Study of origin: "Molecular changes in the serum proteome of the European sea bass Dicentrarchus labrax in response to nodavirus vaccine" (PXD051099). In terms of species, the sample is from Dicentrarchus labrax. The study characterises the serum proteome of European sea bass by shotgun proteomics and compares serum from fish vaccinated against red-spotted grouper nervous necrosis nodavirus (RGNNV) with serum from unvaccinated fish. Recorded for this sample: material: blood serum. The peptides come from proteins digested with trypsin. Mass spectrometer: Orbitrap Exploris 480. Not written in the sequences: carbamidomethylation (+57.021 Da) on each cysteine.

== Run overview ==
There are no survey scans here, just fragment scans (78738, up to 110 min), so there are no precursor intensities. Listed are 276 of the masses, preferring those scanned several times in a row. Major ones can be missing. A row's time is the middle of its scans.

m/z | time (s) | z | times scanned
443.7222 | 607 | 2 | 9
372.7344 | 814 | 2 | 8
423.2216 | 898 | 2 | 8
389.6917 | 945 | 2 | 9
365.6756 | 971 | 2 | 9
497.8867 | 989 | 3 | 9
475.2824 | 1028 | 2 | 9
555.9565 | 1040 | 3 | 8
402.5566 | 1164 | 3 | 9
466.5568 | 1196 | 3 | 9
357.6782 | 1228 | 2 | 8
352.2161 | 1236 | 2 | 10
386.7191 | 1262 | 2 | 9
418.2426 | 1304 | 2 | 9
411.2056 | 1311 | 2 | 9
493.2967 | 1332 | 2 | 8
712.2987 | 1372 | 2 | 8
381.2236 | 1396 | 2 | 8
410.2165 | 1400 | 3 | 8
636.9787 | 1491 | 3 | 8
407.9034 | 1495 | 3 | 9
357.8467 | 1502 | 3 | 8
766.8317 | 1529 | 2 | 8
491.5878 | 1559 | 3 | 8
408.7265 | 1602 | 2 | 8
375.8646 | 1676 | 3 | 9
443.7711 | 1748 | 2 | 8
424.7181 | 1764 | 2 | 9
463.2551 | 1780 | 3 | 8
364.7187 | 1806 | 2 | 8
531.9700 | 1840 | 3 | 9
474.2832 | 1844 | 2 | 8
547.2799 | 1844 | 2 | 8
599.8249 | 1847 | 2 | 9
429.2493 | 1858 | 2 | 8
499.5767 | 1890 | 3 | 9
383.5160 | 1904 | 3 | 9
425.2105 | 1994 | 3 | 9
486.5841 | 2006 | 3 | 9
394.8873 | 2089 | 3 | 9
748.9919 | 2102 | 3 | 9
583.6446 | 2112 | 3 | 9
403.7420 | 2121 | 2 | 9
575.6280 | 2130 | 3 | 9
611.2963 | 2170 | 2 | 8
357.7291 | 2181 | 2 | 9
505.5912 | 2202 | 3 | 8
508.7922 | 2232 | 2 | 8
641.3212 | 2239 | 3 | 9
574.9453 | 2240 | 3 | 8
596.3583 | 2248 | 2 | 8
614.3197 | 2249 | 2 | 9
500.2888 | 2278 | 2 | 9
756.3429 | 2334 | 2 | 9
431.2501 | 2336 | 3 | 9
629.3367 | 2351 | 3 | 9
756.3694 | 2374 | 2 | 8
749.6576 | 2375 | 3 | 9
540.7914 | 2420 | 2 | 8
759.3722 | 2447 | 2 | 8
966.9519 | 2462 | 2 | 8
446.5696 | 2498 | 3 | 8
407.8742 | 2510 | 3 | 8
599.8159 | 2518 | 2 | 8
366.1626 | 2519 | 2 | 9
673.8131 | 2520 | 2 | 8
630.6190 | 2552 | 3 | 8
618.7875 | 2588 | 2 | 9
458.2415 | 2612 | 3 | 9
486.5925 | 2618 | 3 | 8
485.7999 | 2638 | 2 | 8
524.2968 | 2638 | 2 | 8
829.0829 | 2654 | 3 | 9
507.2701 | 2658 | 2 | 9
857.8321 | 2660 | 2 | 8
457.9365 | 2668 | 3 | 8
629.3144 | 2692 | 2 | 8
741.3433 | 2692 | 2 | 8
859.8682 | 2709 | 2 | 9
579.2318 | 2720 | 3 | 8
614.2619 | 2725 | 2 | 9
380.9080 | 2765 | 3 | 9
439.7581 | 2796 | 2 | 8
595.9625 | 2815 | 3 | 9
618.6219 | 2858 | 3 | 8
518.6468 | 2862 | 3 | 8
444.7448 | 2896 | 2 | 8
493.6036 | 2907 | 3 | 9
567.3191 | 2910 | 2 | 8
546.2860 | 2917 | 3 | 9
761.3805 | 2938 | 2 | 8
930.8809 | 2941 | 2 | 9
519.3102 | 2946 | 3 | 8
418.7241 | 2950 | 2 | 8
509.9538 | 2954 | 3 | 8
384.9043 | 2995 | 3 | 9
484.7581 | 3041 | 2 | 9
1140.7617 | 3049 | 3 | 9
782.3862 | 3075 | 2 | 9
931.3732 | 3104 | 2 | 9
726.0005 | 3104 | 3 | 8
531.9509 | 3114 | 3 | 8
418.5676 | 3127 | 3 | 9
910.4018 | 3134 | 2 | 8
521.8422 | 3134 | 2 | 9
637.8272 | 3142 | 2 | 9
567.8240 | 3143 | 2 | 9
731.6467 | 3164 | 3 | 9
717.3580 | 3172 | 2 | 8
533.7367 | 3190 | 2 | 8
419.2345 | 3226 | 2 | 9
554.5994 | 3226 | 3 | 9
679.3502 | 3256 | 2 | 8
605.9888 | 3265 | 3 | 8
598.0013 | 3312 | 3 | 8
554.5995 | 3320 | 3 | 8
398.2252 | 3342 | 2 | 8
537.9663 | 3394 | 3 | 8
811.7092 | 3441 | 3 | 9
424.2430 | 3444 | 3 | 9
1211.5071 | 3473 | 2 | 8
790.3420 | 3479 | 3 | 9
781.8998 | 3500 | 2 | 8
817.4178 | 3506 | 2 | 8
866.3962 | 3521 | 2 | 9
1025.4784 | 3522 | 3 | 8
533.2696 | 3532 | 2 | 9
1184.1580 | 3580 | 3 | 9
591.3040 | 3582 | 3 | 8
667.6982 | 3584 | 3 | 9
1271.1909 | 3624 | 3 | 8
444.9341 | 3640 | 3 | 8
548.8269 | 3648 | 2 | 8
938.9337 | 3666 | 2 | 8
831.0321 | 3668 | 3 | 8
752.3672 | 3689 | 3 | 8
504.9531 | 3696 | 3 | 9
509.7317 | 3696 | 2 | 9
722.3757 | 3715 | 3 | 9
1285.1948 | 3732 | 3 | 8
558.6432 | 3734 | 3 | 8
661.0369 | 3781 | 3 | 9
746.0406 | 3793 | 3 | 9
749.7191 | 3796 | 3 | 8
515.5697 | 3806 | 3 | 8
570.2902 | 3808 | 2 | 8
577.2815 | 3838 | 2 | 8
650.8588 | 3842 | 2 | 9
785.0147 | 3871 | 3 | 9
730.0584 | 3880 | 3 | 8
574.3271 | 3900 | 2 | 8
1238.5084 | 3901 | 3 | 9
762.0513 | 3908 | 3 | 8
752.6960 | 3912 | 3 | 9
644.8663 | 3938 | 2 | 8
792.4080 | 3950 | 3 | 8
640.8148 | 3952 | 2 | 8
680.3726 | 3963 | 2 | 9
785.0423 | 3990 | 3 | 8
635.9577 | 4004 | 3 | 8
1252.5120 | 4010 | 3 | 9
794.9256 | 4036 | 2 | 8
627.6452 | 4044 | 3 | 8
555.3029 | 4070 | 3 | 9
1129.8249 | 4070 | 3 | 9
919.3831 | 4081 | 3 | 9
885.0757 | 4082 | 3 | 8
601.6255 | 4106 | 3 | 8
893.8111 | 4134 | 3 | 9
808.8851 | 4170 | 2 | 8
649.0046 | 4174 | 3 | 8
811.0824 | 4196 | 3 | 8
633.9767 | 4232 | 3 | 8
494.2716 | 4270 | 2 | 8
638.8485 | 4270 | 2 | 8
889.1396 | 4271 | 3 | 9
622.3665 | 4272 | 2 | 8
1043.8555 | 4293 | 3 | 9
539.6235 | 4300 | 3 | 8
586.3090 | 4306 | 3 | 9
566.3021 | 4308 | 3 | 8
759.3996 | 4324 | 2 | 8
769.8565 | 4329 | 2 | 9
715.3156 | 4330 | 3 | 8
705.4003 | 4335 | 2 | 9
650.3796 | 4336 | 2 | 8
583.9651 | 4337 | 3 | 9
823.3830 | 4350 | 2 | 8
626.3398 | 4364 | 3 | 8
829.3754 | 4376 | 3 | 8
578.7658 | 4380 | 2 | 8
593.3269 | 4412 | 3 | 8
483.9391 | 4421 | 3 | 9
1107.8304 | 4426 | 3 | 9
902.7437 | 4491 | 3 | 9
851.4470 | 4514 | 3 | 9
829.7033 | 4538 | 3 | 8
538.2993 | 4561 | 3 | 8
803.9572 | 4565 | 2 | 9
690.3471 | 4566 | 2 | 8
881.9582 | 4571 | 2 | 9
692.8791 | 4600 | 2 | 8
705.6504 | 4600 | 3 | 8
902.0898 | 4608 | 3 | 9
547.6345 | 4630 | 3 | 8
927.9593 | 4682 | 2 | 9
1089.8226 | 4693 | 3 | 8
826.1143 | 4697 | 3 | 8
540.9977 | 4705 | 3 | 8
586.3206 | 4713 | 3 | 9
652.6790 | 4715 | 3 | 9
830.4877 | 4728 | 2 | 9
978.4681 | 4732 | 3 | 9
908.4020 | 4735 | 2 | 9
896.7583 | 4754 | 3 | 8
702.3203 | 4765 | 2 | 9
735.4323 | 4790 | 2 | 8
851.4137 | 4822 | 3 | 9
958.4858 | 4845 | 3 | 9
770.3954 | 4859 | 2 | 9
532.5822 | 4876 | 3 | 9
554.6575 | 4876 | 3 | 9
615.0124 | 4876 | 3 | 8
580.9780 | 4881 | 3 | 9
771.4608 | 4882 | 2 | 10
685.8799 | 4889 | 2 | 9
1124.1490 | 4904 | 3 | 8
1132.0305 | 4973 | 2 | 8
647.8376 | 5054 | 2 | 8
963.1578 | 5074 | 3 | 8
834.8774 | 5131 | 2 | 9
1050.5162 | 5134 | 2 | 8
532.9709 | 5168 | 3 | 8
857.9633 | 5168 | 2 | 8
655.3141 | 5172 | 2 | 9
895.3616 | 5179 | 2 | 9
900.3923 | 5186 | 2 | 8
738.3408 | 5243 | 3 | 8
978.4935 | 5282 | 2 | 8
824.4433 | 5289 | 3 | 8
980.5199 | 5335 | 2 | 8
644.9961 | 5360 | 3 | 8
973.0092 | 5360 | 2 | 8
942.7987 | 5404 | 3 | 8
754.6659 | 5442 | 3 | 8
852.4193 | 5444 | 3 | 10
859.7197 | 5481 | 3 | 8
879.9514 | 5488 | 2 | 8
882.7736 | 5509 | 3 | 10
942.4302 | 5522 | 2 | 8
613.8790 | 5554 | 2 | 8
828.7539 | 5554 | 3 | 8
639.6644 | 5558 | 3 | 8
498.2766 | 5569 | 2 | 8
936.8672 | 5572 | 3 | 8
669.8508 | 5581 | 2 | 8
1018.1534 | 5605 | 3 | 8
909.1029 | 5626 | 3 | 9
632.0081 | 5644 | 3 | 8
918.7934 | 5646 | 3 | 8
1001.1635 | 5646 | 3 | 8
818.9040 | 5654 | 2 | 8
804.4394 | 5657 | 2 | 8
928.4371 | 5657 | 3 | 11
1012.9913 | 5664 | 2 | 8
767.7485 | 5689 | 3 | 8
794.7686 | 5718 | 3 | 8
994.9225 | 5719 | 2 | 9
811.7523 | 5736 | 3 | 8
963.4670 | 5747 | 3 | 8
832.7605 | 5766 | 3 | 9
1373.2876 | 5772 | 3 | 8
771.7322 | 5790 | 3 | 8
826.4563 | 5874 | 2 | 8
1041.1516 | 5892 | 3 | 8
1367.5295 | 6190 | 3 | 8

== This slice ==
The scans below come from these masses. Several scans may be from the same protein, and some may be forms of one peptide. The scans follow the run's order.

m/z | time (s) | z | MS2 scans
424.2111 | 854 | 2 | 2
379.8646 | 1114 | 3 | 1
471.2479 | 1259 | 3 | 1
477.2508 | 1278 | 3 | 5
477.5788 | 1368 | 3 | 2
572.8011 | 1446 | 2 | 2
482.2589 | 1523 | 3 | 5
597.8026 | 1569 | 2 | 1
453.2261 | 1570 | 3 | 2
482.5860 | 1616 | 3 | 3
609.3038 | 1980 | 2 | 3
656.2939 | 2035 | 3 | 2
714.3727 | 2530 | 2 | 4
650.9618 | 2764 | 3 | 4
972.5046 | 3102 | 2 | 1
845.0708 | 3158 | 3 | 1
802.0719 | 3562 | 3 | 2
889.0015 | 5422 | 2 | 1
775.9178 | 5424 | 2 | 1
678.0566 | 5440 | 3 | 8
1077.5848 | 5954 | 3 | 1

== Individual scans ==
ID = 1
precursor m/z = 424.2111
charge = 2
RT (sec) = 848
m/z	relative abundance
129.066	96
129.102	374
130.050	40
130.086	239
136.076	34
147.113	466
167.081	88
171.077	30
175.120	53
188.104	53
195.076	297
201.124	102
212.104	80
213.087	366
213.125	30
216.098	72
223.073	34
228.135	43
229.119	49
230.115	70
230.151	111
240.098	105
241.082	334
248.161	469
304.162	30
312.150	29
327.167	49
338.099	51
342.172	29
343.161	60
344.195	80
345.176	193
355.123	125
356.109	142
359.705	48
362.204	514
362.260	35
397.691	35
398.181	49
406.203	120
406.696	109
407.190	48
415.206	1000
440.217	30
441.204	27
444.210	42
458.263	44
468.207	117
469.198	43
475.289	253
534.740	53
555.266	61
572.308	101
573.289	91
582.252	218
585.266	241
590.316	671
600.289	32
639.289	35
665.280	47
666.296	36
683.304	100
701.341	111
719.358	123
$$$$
First choice: QEDLNTK - 99%
Peak labels: 147.113 [y1], 248.161 [y2], 362.204 [y3], 475.289 [y4], 590.316 [y5], 719.358 [y6], 129.102 [y1-H2O], 130.086 [y1-NH3], 230.151 [y2-H2O], 344.195 [y3-H2O], 345.176 [y3-NH3], 458.263 [y4-NH3], 572.308 [y5-H2O], 573.289 [y5-NH3], 701.341 [y6-H2O], 240.098 [b2-H2O], 241.082 [b2-NH3], 355.123 [b3-H2O], 356.109 [b3-NH3], 468.207 [b4-H2O], 469.198 [b4-NH3], 582.252 [b5-H2O], 683.304 [b6-H2O], 230.115 [a2], 415.206 [precursor-H2O++], 188.104 [internal NT-CO], 201.124 [internal DL-CO], 216.098 [internal NT], 228.135 [internal LN], 229.119 [internal DL], 343.161 [internal DLN], 444.210 [internal DLNT]

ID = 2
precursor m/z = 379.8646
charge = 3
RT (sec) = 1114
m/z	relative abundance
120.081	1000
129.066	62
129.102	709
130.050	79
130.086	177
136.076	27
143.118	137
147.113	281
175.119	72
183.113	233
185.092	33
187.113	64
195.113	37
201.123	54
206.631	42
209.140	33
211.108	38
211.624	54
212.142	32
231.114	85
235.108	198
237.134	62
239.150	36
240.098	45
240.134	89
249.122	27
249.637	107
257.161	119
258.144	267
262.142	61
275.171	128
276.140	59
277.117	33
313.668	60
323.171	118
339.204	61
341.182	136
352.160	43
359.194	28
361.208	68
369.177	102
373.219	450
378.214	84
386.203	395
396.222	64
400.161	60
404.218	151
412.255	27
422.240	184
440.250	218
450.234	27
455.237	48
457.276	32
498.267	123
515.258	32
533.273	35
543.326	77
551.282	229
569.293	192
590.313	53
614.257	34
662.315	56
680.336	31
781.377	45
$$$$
First choice: EVKTEFEQK - 99%
Peak labels: 147.113 [y1], 275.171 [y2], 404.218 [y3], 551.282 [y4], 276.140 [y4++], 680.336 [y5], 781.377 [y6], 455.237 [y7++], 129.102 [y1-H2O], 130.086 [y1-NH3], 257.161 [y2-H2O], 258.144 [y2-NH3], 386.203 [y3-H2O], 533.273 [y4-H2O], 662.315 [y5-H2O], 211.108 [b2-H2O], 339.204 [b3-H2O], 440.250 [b4-H2O], 569.293 [b5-H2O], 201.123 [a2], 249.122 [internal EF-CO], 277.117 [internal EF], 341.182 [internal KTE-H2O], 359.194 [internal KTE], 120.081 [immonium F]

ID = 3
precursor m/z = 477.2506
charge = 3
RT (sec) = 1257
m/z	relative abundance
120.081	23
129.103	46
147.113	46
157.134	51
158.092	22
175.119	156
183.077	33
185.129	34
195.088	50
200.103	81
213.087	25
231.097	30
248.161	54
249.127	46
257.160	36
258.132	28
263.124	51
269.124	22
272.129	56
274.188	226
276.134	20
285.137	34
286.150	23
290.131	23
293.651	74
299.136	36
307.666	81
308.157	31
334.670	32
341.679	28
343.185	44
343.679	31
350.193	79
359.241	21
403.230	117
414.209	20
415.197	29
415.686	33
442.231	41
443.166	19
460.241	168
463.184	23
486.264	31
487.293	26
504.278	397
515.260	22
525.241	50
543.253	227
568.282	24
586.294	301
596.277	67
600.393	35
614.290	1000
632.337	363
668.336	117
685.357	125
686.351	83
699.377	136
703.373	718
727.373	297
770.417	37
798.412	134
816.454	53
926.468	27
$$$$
First choice: EREQAIAQTEVR - 99%
Peak labels: 175.119 [y1], 274.188 [y2], 403.230 [y3], 504.278 [y4], 632.337 [y5], 703.373 [y6], 816.454 [y7], 286.150 [b2], 415.197 [b3], 543.253 [b4], 272.129 [b4++], 614.290 [b5], 727.373 [b6], 798.412 [b7], 926.468 [b8], 158.092 [y1-NH3], 257.160 [y2-NH3], 486.264 [y4-H2O], 307.666 [y5-H2O++], 308.157 [y5-NH3++], 685.357 [y6-H2O], 686.351 [y6-NH3], 343.185 [y6-H2O++], 343.679 [y6-NH3++], 269.124 [b2-NH3], 525.241 [b4-H2O], 263.124 [b4-H2O++], 596.277 [b5-H2O], 299.136 [b5-NH3++], 515.260 [a4], 586.294 [a5], 699.377 [a6], 770.417 [a7], 157.134 [internal AI-CO], 185.129 [internal AI], 200.103 [internal QA], 213.087 [internal TE-H2O], 231.097 [internal TE], 414.209 [internal REQ], 442.231 [internal EQAI]

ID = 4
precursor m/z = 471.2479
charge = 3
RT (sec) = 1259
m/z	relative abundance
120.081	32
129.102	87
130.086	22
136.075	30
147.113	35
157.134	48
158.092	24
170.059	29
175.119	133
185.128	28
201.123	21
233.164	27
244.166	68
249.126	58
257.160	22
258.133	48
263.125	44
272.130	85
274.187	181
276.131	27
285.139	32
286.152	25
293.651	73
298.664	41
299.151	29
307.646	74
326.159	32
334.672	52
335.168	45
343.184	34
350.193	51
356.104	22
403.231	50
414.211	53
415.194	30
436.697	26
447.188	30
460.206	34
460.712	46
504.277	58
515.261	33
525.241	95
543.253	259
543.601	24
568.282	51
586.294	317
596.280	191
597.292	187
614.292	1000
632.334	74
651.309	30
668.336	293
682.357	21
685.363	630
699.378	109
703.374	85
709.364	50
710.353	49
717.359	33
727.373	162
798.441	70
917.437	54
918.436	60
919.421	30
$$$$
First choice: unassigned

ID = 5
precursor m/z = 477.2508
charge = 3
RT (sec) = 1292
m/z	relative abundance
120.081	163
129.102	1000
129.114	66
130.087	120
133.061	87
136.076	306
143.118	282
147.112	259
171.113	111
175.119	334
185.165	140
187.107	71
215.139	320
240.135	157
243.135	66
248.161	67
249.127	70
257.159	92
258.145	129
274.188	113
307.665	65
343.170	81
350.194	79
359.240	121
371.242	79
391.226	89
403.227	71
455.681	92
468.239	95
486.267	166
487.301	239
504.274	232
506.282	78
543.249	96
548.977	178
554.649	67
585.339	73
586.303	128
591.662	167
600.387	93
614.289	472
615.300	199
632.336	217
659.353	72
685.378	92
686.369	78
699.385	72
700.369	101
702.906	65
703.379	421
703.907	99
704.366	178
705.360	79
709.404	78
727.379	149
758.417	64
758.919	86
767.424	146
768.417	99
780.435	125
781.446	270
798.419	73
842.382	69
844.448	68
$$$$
The same precursor as scan 3. Shared peaks include scan 3's b6, b7, y1, y2, y3, y4, y5 and y6.
First choice: EREQAIAQTEVR - 99%
Peak labels: 175.119 [y1], 274.188 [y2], 403.227 [y3], 504.274 [y4], 632.336 [y5], 703.379 [y6], 543.249 [b4], 614.289 [b5], 727.379 [b6], 798.419 [b7], 257.159 [y2-NH3], 486.267 [y4-H2O], 615.300 [y5-NH3], 307.665 [y5-H2O++], 129.114 [immonium R]

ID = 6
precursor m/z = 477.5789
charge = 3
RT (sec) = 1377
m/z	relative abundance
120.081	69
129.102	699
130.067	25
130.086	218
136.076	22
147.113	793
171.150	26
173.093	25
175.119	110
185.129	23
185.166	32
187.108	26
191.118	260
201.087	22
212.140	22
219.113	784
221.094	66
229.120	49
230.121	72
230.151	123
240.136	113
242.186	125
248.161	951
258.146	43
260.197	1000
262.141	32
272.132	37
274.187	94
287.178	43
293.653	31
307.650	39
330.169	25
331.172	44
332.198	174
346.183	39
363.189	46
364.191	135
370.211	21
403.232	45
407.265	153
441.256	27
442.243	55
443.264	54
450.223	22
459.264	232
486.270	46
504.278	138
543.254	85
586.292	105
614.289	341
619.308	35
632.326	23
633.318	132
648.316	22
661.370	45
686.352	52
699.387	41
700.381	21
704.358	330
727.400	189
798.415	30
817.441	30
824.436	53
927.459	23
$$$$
Relative to scan 5, the neutral mass is about 0.98 Da heavier. Shared peaks include that scan's b4, b5, b7, y1, y2, y3 and y4. Moved by the same mass: scan 5's y5 to 633.318, y6 to 704.358.
First choice: EREQAIAQ[+0.9840]TEVR - 99%
Peak labels: 175.119 [y1], 274.187 [y2], 403.232 [y3], 504.278 [y4], 633.318 [y5], 704.358 [y6], 817.441 [y7], 543.254 [b4], 272.132 [b4++], 614.289 [b5], 307.650 [b5++], 364.191 [b6++], 798.415 [b7], 927.459 [b8], 486.270 [y4-H2O], 686.352 [y6-H2O], 586.292 [a5]

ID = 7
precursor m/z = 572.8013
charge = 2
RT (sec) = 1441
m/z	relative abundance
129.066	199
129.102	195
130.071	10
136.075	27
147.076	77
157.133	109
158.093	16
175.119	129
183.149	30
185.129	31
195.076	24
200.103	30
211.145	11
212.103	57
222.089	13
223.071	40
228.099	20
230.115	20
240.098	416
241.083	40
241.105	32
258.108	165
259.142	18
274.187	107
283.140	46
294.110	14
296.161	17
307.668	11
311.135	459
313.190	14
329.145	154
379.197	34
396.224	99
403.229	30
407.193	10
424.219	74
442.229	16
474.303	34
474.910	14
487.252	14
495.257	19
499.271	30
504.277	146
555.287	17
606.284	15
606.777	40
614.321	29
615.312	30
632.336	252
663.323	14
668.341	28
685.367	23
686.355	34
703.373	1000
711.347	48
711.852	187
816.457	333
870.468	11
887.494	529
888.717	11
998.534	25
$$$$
Against scan 3, the neutral mass is about 285.14 Da lighter. The peaks in common include that scan's y1, y2, y3, y4, y5, y6 and y7. Shifted by that mass: that scan's b4 to 258.108 (b2 here), b5 to 329.145 (b3 here), b6 to 442.229 (b4 here).
First choice: EQAIAQTEVR - 99%
Peak labels: 175.119 [y1], 274.187 [y2], 403.229 [y3], 504.277 [y4], 632.336 [y5], 703.373 [y6], 816.457 [y7], 887.494 [y8], 258.108 [b2], 329.145 [b3], 442.229 [b4], 158.093 [y1-NH3], 487.252 [y4-NH3], 614.321 [y5-H2O], 615.312 [y5-NH3], 307.668 [y5-H2O++], 685.367 [y6-H2O], 870.468 [y8-NH3], 998.534 [y9-NH3], 499.271 [y9-H2O++], 240.098 [b2-H2O], 241.083 [b2-NH3], 311.135 [b3-H2O], 424.219 [b4-H2O], 495.257 [b5-H2O], 230.115 [a2], 157.133 [internal AI-CO], 185.129 [internal AI], 200.103 [internal QA], 313.190 [internal QAI]

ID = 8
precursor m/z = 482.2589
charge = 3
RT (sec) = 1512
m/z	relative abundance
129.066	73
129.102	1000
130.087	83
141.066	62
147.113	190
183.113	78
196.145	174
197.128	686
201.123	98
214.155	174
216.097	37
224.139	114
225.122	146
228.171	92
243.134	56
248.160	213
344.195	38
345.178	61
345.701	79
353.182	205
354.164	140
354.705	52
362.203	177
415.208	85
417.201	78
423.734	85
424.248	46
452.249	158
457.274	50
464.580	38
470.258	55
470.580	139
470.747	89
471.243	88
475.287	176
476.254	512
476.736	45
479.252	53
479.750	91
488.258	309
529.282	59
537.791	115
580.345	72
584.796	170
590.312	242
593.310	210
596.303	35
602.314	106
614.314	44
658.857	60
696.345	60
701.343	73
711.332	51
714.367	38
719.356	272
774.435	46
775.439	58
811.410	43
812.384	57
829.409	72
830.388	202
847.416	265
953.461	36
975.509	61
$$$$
Against scan 1, this peptide measures about 597.35 Da heavier. Shared peaks include scan 1's y1, y2, y3, y4, y5 and y6.
First choice: QLEVKQEDLNTK - 99%
Peak labels: 147.113 [y1], 248.160 [y2], 362.203 [y3], 475.287 [y4], 590.312 [y5], 719.356 [y6], 847.416 [y7], 975.509 [y8], 488.258 [y8++], 537.791 [y9++], 602.314 [y10++], 658.857 [y11++], 470.258 [b4], 129.102 [y1-H2O], 130.087 [y1-NH3], 344.195 [y3-H2O], 345.178 [y3-NH3], 457.274 [y4-H2O], 701.343 [y6-H2O], 829.409 [y7-H2O], 830.388 [y7-NH3], 415.208 [y7-H2O++], 479.252 [y8-H2O++], 479.750 [y8-NH3++], 529.282 [y9-NH3++], 593.310 [y10-H2O++], 224.139 [b2-H2O], 225.122 [b2-NH3], 353.182 [b3-H2O], 354.164 [b3-NH3], 452.249 [b4-H2O], 580.345 [b5-H2O], 354.705 [b6-H2O++], 953.461 [b8-NH3], 476.736 [b8-H2O++], 214.155 [a2], 476.254 [precursor-H2O+++], 216.097 [internal NT], 228.171 [internal VK], 243.134 [internal LE]

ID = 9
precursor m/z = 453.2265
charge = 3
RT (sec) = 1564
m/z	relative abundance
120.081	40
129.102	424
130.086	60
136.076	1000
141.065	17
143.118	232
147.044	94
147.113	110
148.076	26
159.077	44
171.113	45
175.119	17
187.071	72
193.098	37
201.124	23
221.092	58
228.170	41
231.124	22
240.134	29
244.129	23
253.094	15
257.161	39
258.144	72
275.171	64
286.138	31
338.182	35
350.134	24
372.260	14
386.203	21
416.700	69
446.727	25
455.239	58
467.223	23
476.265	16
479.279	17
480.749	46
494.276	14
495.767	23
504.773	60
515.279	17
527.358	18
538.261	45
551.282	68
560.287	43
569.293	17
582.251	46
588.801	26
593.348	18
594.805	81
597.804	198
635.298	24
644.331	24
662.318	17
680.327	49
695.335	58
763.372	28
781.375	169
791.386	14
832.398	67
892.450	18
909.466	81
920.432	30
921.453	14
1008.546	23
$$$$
Against scan 2, this peptide measures about 220.09 Da heavier. Shared peaks include scan 2's y1, y2, y4, y5, y6 and y7++.
First choice: YGEVKTEFEQK - 99%
Peak labels: 147.113 [y1], 275.171 [y2], 551.282 [y4], 680.327 [y5], 781.375 [y6], 909.466 [y7], 455.239 [y7++], 1008.546 [y8], 504.773 [y8++], 569.293 [y9++], 597.804 [y10++], 221.092 [b2], 350.134 [b3], 129.102 [y1-H2O], 130.086 [y1-NH3], 257.161 [y2-H2O], 258.144 [y2-NH3], 386.203 [y3-H2O], 662.318 [y5-H2O], 892.450 [y7-NH3], 446.727 [y7-NH3++], 495.767 [y8-H2O++], 560.287 [y9-H2O++], 588.801 [y10-H2O++], 193.098 [a2], 159.077 [internal GE-CO], 187.071 [internal GE], 228.170 [internal VK], 286.138 [internal GEV], 120.081 [immonium F], 136.076 [immonium Y]
Probably mixed in: AVIDKHIDEYR, 3+, precursor 453.57. Ions: 171.113 [b2], 175.119 [y1], 338.182 [y2], 467.223 [y3], 582.251 [y4], 695.335 [y5], 832.398 [y6]

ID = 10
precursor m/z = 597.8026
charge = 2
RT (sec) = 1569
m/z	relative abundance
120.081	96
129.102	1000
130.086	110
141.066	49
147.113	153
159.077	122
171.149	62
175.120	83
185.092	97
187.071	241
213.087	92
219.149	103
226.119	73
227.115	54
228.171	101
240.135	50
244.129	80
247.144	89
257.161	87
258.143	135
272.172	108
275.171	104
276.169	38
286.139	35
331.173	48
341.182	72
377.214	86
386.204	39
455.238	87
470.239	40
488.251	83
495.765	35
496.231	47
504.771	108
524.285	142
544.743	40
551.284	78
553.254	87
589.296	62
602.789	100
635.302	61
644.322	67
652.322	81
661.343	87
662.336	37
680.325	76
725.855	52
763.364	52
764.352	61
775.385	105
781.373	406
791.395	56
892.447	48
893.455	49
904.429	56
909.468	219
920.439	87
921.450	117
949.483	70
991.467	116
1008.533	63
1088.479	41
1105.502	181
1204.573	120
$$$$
Compared with scan 2, the neutral mass is about 57.02 Da heavier. The peaks in common include scan 2's y1, y2, y4, y5, y6 and y7++.
First choice: GEVKTEFEQK - 99%
Peak labels: 147.113 [y1], 275.171 [y2], 551.284 [y4], 680.325 [y5], 781.373 [y6], 909.468 [y7], 455.238 [y7++], 1008.533 [y8], 504.771 [y8++], 187.071 [b2], 286.139 [b3], 258.143 [b5++], 644.322 [b6], 791.395 [b7], 920.439 [b8], 129.102 [y1-H2O], 130.086 [y1-NH3], 257.161 [y2-H2O], 386.204 [y3-H2O], 763.364 [y6-H2O], 764.352 [y6-NH3], 892.447 [y7-NH3], 495.765 [y8-H2O++], 159.077 [a2], 589.296 [precursor-NH3++], 120.081 [immonium F], 893.455 [y7-NH3 isotope]

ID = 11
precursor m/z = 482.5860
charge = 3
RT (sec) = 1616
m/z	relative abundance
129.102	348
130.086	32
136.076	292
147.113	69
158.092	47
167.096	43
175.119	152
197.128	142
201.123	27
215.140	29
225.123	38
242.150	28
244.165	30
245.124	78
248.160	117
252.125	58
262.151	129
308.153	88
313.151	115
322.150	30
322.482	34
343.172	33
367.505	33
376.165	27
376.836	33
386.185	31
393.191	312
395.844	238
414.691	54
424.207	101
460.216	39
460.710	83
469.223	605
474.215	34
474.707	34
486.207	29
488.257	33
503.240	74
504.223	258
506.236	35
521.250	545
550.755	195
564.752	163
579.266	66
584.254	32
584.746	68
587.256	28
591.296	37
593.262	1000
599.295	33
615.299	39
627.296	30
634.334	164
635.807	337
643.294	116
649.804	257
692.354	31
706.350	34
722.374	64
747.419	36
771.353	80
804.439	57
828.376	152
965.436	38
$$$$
First choice: QLEVKQEDLN[+0.9840]TK - 30%
Peak labels: 147.113 [y1], 248.160 [y2], 591.296 [y5], 242.150 [b2], 129.102 [y1-H2O], 130.086 [y1-NH3], 225.123 [b2-NH3]

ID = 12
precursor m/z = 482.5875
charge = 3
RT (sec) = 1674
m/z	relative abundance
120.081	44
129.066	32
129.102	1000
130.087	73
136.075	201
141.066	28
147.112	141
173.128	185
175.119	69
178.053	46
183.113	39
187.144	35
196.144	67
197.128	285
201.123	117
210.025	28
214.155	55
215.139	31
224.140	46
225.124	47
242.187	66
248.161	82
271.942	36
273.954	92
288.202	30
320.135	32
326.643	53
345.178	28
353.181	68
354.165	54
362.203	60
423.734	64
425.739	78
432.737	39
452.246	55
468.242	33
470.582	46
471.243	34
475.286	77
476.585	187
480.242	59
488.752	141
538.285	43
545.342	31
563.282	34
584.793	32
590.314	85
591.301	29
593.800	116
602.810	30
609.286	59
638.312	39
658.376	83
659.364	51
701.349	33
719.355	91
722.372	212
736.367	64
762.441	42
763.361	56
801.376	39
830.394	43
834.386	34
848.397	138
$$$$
Against scan 8, this peptide measures about 0.99 Da heavier. Recurring here: scan 8's y1, y2, y3, y4, y5 and y6. Shifted by that mass, divided by the ion's charge: scan 8's y7 to 848.397, y8++ to 488.752, y9++ to 538.285, y10++ to 602.810.
First choice: QLEVKQ[+0.9840]EDLNTK - 99%
Peak labels: 147.112 [y1], 248.161 [y2], 362.203 [y3], 475.286 [y4], 590.314 [y5], 719.355 [y6], 848.397 [y7], 488.752 [y8++], 538.285 [y9++], 602.810 [y10++], 129.102 [y1-H2O], 130.087 [y1-NH3], 345.178 [y3-NH3], 701.349 [y6-H2O], 830.394 [y7-H2O], 480.242 [y8-NH3++], 593.800 [y10-H2O++], 224.140 [b2-H2O], 225.124 [b2-NH3], 353.181 [b3-H2O], 354.165 [b3-NH3], 452.246 [b4-H2O], 214.155 [a2], 476.585 [precursor-H2O+++]

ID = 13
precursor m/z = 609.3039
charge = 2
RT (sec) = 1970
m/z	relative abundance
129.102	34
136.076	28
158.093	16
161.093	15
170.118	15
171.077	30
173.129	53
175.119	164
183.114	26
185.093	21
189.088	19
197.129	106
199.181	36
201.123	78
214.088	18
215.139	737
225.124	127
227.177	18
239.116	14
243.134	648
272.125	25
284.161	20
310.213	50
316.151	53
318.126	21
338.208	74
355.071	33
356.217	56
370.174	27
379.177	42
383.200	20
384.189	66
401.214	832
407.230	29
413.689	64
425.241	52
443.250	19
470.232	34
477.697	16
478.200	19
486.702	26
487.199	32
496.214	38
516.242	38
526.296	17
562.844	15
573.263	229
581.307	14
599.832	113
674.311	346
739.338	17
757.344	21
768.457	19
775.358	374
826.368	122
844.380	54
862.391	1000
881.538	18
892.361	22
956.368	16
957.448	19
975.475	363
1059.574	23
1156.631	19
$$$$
First choice: ELISTTGDPER - 99%
Peak labels: 175.119 [y1], 401.214 [y3], 516.242 [y4], 573.263 [y5], 674.311 [y6], 775.358 [y7], 862.391 [y8], 975.475 [y9], 243.134 [b2], 356.217 [b3], 443.250 [b4], 158.093 [y1-NH3], 383.200 [y3-H2O], 384.189 [y3-NH3], 757.344 [y7-H2O], 379.177 [y7-H2O++], 844.380 [y8-H2O], 225.124 [b2-H2O], 338.208 [b3-H2O], 425.241 [b4-H2O], 215.139 [a2], 161.093 [internal ST-CO], 171.077 [internal ST-H2O], 173.129 [internal IS-CO], 183.114 [internal IS-H2O], 189.088 [internal ST], 199.181 [internal LI-CO], 201.123 [internal IS], 227.177 [internal LI]

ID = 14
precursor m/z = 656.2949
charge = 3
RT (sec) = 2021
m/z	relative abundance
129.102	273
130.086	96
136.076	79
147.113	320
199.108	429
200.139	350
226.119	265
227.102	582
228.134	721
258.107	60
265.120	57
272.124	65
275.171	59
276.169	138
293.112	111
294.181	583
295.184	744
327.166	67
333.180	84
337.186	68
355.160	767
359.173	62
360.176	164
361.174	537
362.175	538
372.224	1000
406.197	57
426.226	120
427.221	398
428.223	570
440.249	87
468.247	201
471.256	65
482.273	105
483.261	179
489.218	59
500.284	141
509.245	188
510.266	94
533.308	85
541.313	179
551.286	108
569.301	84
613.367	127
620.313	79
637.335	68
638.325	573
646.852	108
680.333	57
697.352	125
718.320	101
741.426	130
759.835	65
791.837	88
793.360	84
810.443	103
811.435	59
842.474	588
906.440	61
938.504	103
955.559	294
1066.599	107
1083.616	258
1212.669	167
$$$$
First choice: VDGLM[+15.9949]TEIDDRDDNNTK - 90%
Peak labels: 147.113 [y1], 489.218 [y8++], 718.320 [y12++], 791.837 [y13++], 272.124 [b3], 129.102 [y1-H2O], 130.086 [y1-NH3], 759.835 [y13-CH4SO++], 468.247 [b5-CH4SO]

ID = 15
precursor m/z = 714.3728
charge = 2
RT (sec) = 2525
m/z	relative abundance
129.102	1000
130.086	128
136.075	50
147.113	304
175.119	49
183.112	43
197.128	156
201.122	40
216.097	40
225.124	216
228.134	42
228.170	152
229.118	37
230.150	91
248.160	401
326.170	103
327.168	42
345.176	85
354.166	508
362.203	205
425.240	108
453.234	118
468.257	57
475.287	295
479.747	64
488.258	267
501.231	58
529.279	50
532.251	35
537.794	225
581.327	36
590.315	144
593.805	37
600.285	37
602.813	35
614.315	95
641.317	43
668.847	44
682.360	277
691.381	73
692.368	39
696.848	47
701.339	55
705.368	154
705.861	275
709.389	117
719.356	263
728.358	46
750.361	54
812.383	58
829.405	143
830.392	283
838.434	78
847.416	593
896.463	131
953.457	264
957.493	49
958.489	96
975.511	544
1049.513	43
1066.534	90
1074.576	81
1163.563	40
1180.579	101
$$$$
Relative to scan 8, the neutral mass is about 17.02 Da lighter. Recurring here: scan 8's y3, y4, y5, y6, y7, y8, y8++ and y9++. Shifted by that mass: scan 8's b4 to 453.234.
First choice: [-17.0265]-QLEVKQEDLNTK - 99%
Peak labels: 147.113 [y1], 248.160 [y2], 362.203 [y3], 475.287 [y4], 590.315 [y5], 719.356 [y6], 847.416 [y7], 975.511 [y8], 488.258 [y8++], 1074.576 [y9], 537.794 [y9++], 225.124 [b2], 354.166 [b3], 453.234 [b4], 581.327 [b5], 709.389 [b6], 838.434 [b7], 953.457 [b8], 1066.534 [b9], 1180.579 [b10], 641.317 [b11++], 129.102 [y1-H2O], 130.086 [y1-NH3], 230.150 [y2-H2O], 345.176 [y3-NH3], 829.405 [y7-H2O], 830.392 [y7-NH3], 957.493 [y8-H2O], 958.489 [y8-NH3], 479.747 [y8-NH3++], 529.279 [y9-NH3++], 593.805 [y10-NH3++], 691.381 [b6-H2O], 1049.513 [b9-NH3], 1163.563 [b10-NH3], 197.128 [a2], 326.170 [a3], 425.240 [a4], 705.368 [precursor-H2O++], 705.861 [precursor-NH3++], 201.122 [internal EV-CO], 216.097 [internal NT], 228.134 [internal LN], 228.170 [internal VK], 229.118 [internal EV], 501.231 [internal KQED]

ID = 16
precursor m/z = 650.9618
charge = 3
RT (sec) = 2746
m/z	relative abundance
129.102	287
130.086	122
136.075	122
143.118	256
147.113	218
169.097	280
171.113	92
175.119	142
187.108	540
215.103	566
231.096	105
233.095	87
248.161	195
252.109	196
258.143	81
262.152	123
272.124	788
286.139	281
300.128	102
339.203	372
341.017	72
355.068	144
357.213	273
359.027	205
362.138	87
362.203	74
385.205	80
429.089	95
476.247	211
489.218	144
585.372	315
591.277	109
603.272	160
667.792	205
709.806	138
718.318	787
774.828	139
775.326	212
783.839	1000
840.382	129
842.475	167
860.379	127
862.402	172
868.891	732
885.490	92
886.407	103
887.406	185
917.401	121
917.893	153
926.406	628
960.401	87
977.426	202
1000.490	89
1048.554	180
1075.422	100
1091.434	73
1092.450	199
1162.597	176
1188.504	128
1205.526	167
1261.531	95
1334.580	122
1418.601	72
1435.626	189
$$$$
Relative to scan 14, this peptide measures about 16.00 Da lighter. Shared peaks include scan 14's b3, y1, y8++ and y12++. Moved by the same mass, divided by the ion's charge: that scan's y13++ to 783.839.
First choice: VDGLMTEIDDRDDNNTK - 99%
Peak labels: 147.113 [y1], 248.161 [y2], 362.203 [y3], 476.247 [y4], 591.277 [y5], 862.402 [y7], 977.426 [y8], 489.218 [y8++], 1092.450 [y9], 1205.526 [y10], 603.272 [y10++], 1334.580 [y11], 667.792 [y11++], 1435.626 [y12], 718.318 [y12++], 783.839 [y13++], 840.382 [y14++], 868.891 [y15++], 926.406 [y16++], 215.103 [b2], 272.124 [b3], 385.205 [b4], 129.102 [y1-H2O], 130.086 [y1-NH3], 960.401 [y8-NH3], 1075.422 [y9-NH3], 1188.504 [y10-NH3], 1418.601 [y12-NH3], 709.806 [y12-NH3++], 774.828 [y13-H2O++], 775.326 [y13-NH3++], 860.379 [y15-NH3++], 917.401 [y16-H2O++], 917.893 [y16-NH3++], 187.108 [a2], 357.213 [a4], 143.118 [internal GL-CO], 171.113 [internal GL], 231.096 [internal TE], 233.095 [internal MT], 286.139 [internal DGL], 362.138 [internal MTE]

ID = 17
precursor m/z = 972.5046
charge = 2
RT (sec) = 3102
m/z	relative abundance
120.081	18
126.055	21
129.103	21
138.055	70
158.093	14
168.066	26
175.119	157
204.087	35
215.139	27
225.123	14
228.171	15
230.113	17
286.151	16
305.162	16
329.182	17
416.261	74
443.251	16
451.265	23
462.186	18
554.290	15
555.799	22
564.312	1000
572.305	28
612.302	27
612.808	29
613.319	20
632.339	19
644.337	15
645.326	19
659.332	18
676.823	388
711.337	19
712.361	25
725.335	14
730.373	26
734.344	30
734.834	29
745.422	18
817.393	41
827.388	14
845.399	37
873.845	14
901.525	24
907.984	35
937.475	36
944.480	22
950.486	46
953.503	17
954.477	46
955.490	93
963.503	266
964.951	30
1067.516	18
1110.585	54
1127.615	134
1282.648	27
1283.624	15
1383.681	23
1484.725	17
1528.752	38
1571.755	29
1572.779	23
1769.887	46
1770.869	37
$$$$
Relative to scan 13, the neutral mass is about 726.40 Da heavier. Shared peaks include that scan's b4 and y1. Moved by the same mass: scan 13's y3 to 1127.615 (y9 here).
First choice: ELISTTGDPERISELQR - 99%
Peak labels: 175.119 [y1], 416.261 [y3], 632.339 [y5], 745.422 [y6], 901.525 [y7], 1127.615 [y9], 564.312 [y9++], 907.984 [y16++], 443.251 [b4], 817.393 [b8], 1528.752 [b14], 1769.887 [b16], 158.093 [y1-NH3], 286.151 [y2-NH3], 1110.585 [y9-NH3], 555.799 [y9-NH3++], 613.319 [y10-NH3++], 1282.648 [y11-NH3], 1383.681 [y12-NH3], 1484.725 [y13-NH3], 1571.755 [y14-NH3], 225.123 [b2-H2O], 215.139 [a2], 963.503 [precursor-H2O++], 712.361 [internal PERISE]

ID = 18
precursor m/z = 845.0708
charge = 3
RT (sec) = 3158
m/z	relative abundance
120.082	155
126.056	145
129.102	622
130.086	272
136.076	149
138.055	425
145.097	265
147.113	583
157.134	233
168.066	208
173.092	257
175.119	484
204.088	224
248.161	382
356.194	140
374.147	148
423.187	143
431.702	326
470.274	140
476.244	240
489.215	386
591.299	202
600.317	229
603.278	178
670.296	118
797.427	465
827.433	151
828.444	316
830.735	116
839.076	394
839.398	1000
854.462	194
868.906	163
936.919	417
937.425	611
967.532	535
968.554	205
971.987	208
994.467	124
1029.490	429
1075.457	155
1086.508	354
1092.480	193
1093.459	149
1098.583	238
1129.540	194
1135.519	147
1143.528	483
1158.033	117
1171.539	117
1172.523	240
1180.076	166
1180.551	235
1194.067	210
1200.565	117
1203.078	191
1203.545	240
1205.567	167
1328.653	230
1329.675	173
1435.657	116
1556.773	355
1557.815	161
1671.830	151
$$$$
Compared with scan 16, this peptide measures about 582.33 Da heavier. Shared peaks include scan 16's y1, y2, y4, y8++, y10++, y12 and y15++. Shifted by that mass: scan 16's b2 to 797.427 (b7 here), b3 to 854.462 (b8 here), b4 to 967.532 (b9 here).
First choice: ALQNRVDGLMTEIDDRDDNNTK - 99%
Peak labels: 147.113 [y1], 248.161 [y2], 476.244 [y4], 431.702 [y7++], 489.215 [y8++], 603.278 [y10++], 1435.657 [y12], 868.906 [y15++], 797.427 [b7], 854.462 [b8], 967.532 [b9], 1098.583 [b10], 600.317 [b11++], 1328.653 [b12], 1556.773 [b14], 1671.830 [b15], 971.987 [b17++], 1029.490 [b18++], 1086.508 [b19++], 1143.528 [b20++], 1194.067 [b21++], 129.102 [y1-H2O], 130.086 [y1-NH3], 173.092 [y3-NH3++], 423.187 [y7-NH3++], 591.299 [b11-H2O++], 157.134 [a2], 839.076 [precursor-H2O+++], 839.398 [precursor-NH3+++], 356.194 [internal LQN]

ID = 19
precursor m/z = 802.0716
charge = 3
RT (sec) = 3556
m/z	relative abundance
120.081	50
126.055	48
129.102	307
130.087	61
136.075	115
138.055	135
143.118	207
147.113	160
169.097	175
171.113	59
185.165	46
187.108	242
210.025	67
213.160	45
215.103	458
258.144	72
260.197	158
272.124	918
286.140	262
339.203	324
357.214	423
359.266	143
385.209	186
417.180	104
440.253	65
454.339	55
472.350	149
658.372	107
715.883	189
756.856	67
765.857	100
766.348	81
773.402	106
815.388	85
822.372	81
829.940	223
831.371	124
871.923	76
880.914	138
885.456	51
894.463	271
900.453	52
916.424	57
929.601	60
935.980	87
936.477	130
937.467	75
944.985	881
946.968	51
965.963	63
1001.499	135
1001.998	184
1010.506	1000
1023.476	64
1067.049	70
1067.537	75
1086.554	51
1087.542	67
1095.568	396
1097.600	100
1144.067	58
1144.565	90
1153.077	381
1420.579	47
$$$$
Relative to scan 16, this peptide measures about 453.33 Da heavier. Recurring here: scan 16's b2, b3, b4 and y1. Shifted by that mass, divided by the ion's charge: scan 16's y8++ to 715.883 (y12++ here), y10++ to 829.940 (y14++ here), y11++ to 894.463 (y15++ here), y12++ to 944.985 (y16++ here), y13++ to 1010.506 (y17++ here).
First choice: VDGLMTEIDDRDDNNTKLVLK - 99%
Peak labels: 147.113 [y1], 260.197 [y2], 359.266 [y3], 472.350 [y4], 658.372 [y11++], 715.883 [y12++], 773.402 [y13++], 829.940 [y14++], 894.463 [y15++], 944.985 [y16++], 1010.506 [y17++], 1067.049 [y18++], 1095.568 [y19++], 1153.077 [y20++], 215.103 [b2], 272.124 [b3], 385.209 [b4], 1023.476 [b18++], 129.102 [y1-H2O], 130.087 [y1-NH3], 454.339 [y4-H2O], 885.456 [y15-H2O++], 935.980 [y16-H2O++], 936.477 [y16-NH3++], 1001.499 [y17-H2O++], 1001.998 [y17-NH3++], 1086.554 [y19-H2O++], 1144.067 [y20-H2O++], 1144.565 [y20-NH3++], 187.108 [a2], 357.214 [a4], 143.118 [internal GL-CO], 171.113 [internal GL], 185.165 [internal LV-CO], 213.160 [internal LV], 286.140 [internal DGL], 417.180 [internal DGLM]

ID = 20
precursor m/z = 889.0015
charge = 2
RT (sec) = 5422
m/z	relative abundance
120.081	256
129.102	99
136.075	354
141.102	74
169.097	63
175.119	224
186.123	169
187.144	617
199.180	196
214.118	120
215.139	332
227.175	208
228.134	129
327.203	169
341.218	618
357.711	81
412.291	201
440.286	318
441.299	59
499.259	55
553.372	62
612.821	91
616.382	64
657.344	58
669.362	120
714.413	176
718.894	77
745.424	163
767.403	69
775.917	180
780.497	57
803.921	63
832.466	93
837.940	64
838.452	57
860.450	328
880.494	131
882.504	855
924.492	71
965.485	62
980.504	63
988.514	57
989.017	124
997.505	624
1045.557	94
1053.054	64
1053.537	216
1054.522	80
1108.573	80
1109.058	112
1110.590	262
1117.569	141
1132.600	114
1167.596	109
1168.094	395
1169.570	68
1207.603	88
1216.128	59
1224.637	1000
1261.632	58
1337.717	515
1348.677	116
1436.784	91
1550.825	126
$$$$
First choice: ILNVINLHDELNTLR - 99%
Peak labels: 175.119 [y1], 616.382 [y5], 745.424 [y6], 860.450 [y7], 997.505 [y8], 499.259 [y8++], 1110.590 [y9], 1224.637 [y10], 612.821 [y10++], 1337.717 [y11], 669.362 [y11++], 1436.784 [y12], 718.894 [y12++], 1550.825 [y13], 775.917 [y13++], 832.466 [y14++], 227.175 [b2], 341.218 [b3], 440.286 [b4], 553.372 [b5], 780.497 [b7], 1207.603 [y10-NH3], 767.403 [y13-NH3++], 199.180 [a2], 412.291 [a4], 880.494 [precursor-NH3++], 186.123 [internal NV-CO], 187.144 [internal TL-CO], 214.118 [internal NV], 215.139 [internal TL], 228.134 [internal LN], 327.203 [internal LNV]

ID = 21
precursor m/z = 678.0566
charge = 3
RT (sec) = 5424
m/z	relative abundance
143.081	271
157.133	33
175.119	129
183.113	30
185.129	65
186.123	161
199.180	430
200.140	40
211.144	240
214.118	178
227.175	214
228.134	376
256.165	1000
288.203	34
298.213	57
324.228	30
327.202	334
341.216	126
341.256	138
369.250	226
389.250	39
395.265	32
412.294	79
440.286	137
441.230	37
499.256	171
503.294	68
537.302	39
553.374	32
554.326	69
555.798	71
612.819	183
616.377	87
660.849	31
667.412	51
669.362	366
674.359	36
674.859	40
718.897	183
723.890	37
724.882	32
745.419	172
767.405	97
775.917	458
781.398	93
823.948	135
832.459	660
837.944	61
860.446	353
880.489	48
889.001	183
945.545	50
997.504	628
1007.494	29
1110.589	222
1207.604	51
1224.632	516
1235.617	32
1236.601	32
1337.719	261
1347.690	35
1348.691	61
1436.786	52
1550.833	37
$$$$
Relative to scan 20, this peptide measures about 255.16 Da heavier. Recurring here: scan 20's y10++, y11, y11++, y12, y12++, y13, y13++ and y14++.
First choice: AALILNVINLHDELNTLR - 99%
Peak labels: 175.119 [y1], 288.203 [y2], 389.250 [y3], 503.294 [y4], 616.377 [y5], 745.419 [y6], 860.446 [y7], 997.504 [y8], 499.256 [y8++], 1110.589 [y9], 555.798 [y9++], 1224.632 [y10], 612.819 [y10++], 1337.719 [y11], 669.362 [y11++], 1436.786 [y12], 718.897 [y12++], 1550.833 [y13], 775.917 [y13++], 832.459 [y14++], 889.001 [y15++], 945.545 [y16++], 143.081 [b2], 256.165 [b3], 369.250 [b4], 186.123 [y3-H2O++], 1207.604 [y10-NH3], 660.849 [y11-NH3++], 767.405 [y13-NH3++], 823.948 [y14-NH3++], 880.489 [y15-NH3++], 341.256 [a4], 157.133 [internal AL-CO], 185.129 [internal AL], 199.180 [internal LI-CO], 200.140 [internal LN-CO], 214.118 [internal NV], 227.175 [internal LI], 228.134 [internal LN], 298.213 [internal ALI], 327.202 [internal LNV], 341.216 [internal ILN], 440.286 [internal ILNV]

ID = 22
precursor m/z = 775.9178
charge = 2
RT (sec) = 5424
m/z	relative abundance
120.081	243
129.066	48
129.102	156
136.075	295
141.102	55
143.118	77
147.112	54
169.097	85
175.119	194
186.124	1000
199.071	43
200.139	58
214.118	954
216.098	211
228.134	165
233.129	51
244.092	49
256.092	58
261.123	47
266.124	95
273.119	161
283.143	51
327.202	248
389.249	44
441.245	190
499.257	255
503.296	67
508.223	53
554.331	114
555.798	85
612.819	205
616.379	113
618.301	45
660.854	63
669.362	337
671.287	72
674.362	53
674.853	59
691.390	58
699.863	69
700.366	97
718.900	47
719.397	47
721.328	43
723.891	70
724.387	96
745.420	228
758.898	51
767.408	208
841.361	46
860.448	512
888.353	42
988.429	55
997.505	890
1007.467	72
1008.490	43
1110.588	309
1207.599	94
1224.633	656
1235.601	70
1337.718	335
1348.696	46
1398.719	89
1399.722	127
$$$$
Relative to scan 20, this peptide measures about 226.17 Da lighter. The peaks in common include scan 20's y8, y8++, y9, y10, y10++, y11, y11++ and y12++. Moved by the same mass: that scan's b4 to 214.118 (b2 here), b5 to 327.202 (b3 here), b7 to 554.331 (b5 here).
First choice: NVINLHDELNTLR - 99%
Peak labels: 175.119 [y1], 389.249 [y3], 503.296 [y4], 616.379 [y5], 745.420 [y6], 860.448 [y7], 997.505 [y8], 499.257 [y8++], 1110.588 [y9], 555.798 [y9++], 1224.633 [y10], 612.819 [y10++], 1337.718 [y11], 669.362 [y11++], 718.900 [y12++], 214.118 [b2], 327.202 [b3], 441.245 [b4], 554.331 [b5], 691.390 [b6], 1207.599 [y10-NH3], 660.854 [y11-NH3++], 674.362 [b6-NH3], 186.124 [a2], 767.408 [precursor-NH3++], 200.139 [internal IN-CO], 216.098 [internal NT], 228.134 [internal IN], 719.397 [y12++ isotope]

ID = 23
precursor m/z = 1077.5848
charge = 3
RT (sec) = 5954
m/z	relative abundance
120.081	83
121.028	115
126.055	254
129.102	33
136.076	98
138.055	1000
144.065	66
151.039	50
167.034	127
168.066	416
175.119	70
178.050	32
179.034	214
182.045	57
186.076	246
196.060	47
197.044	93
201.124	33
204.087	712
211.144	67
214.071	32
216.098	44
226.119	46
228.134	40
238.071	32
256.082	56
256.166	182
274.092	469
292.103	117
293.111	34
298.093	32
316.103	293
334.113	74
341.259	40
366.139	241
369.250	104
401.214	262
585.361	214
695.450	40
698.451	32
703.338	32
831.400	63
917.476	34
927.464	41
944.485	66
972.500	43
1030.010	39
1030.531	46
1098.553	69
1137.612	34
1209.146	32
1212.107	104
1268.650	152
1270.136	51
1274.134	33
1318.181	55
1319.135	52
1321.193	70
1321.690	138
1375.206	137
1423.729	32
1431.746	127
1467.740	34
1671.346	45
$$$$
Compared with scan 21, the neutral mass is about 1198.58 Da heavier. Recurring here: scan 21's b3, b4 and y1. Shifted by that mass, divided by the ion's charge: that scan's y8++ to 1098.553 (y19++ here), y10++ to 1212.107 (y21++ here), y11++ to 1268.650 (y22++ here), y12++ to 1318.181 (y23++ here), y13++ to 1375.206 (y24++ here).
First choice: AALILNVINLHDELNTLRELISTTGDPER - 90%
Peak labels: 175.119 [y1], 401.214 [y3], 972.500 [y17++], 1030.010 [y18++], 1098.553 [y19++], 1212.107 [y21++], 1268.650 [y22++], 1318.181 [y23++], 1375.206 [y24++], 1431.746 [y25++], 256.166 [b3], 369.250 [b4], 695.450 [b7]

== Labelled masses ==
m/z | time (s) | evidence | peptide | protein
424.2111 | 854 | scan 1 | QEDLNTK | si:ch211-14a17.10
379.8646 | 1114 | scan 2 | EVKTEFEQK | si:ch211-14a17.10
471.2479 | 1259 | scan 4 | unassigned | -
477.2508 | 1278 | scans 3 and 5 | EREQAIAQTEVR | si:ch211-14a17.10
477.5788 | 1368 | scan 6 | EREQAIAQ[+0.9840]TEVR | si:ch211-14a17.10
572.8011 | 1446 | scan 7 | EQAIAQTEVR | si:ch211-14a17.10
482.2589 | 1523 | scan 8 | QLEVKQEDLNTK | si:ch211-14a17.10
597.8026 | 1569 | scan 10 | GEVKTEFEQK | si:ch211-14a17.10
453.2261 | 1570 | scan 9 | YGEVKTEFEQK | si:ch211-14a17.10
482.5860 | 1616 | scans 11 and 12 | QLEVKQ[+0.9840]EDLNTK | si:ch211-14a17.10
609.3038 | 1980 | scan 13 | ELISTTGDPER | si:ch211-14a17.10
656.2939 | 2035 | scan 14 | VDGLM[+15.9949]TEIDDRDDNNTK | si:ch211-14a17.10
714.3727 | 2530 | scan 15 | [-17.0265]-QLEVKQEDLNTK | si:ch211-14a17.10
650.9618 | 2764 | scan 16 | VDGLMTEIDDRDDNNTK | si:ch211-14a17.10
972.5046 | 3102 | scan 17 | ELISTTGDPERISELQR | si:ch211-14a17.10
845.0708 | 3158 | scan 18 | ALQNRVDGLMTEIDDRDDNNTK | si:ch211-14a17.10
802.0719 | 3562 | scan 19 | VDGLMTEIDDRDDNNTKLVLK | si:ch211-14a17.10
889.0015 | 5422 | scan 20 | ILNVINLHDELNTLR | si:ch211-14a17.10
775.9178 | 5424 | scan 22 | NVINLHDELNTLR | si:ch211-14a17.10
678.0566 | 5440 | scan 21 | AALILNVINLHDELNTLR | si:ch211-14a17.10
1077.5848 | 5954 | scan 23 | AALILNVINLHDELNTLRELISTTGDPER | si:ch211-14a17.10

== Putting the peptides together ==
- Scans 1, 2, 3, 5, 6, 7, 8, 9, 10, 12, 13, 14, 15, 16, 17, 18, 19, 20, 21, 22 and 23: 16 peptides of B30.2/SPRY domain-containing protein (si:ch211-14a17.10, A0A8P4GA14). These scans cover residues 702-713, 733-743, 755-801 and 843-868 of its 1580 residues. Scan 11 may belong here too.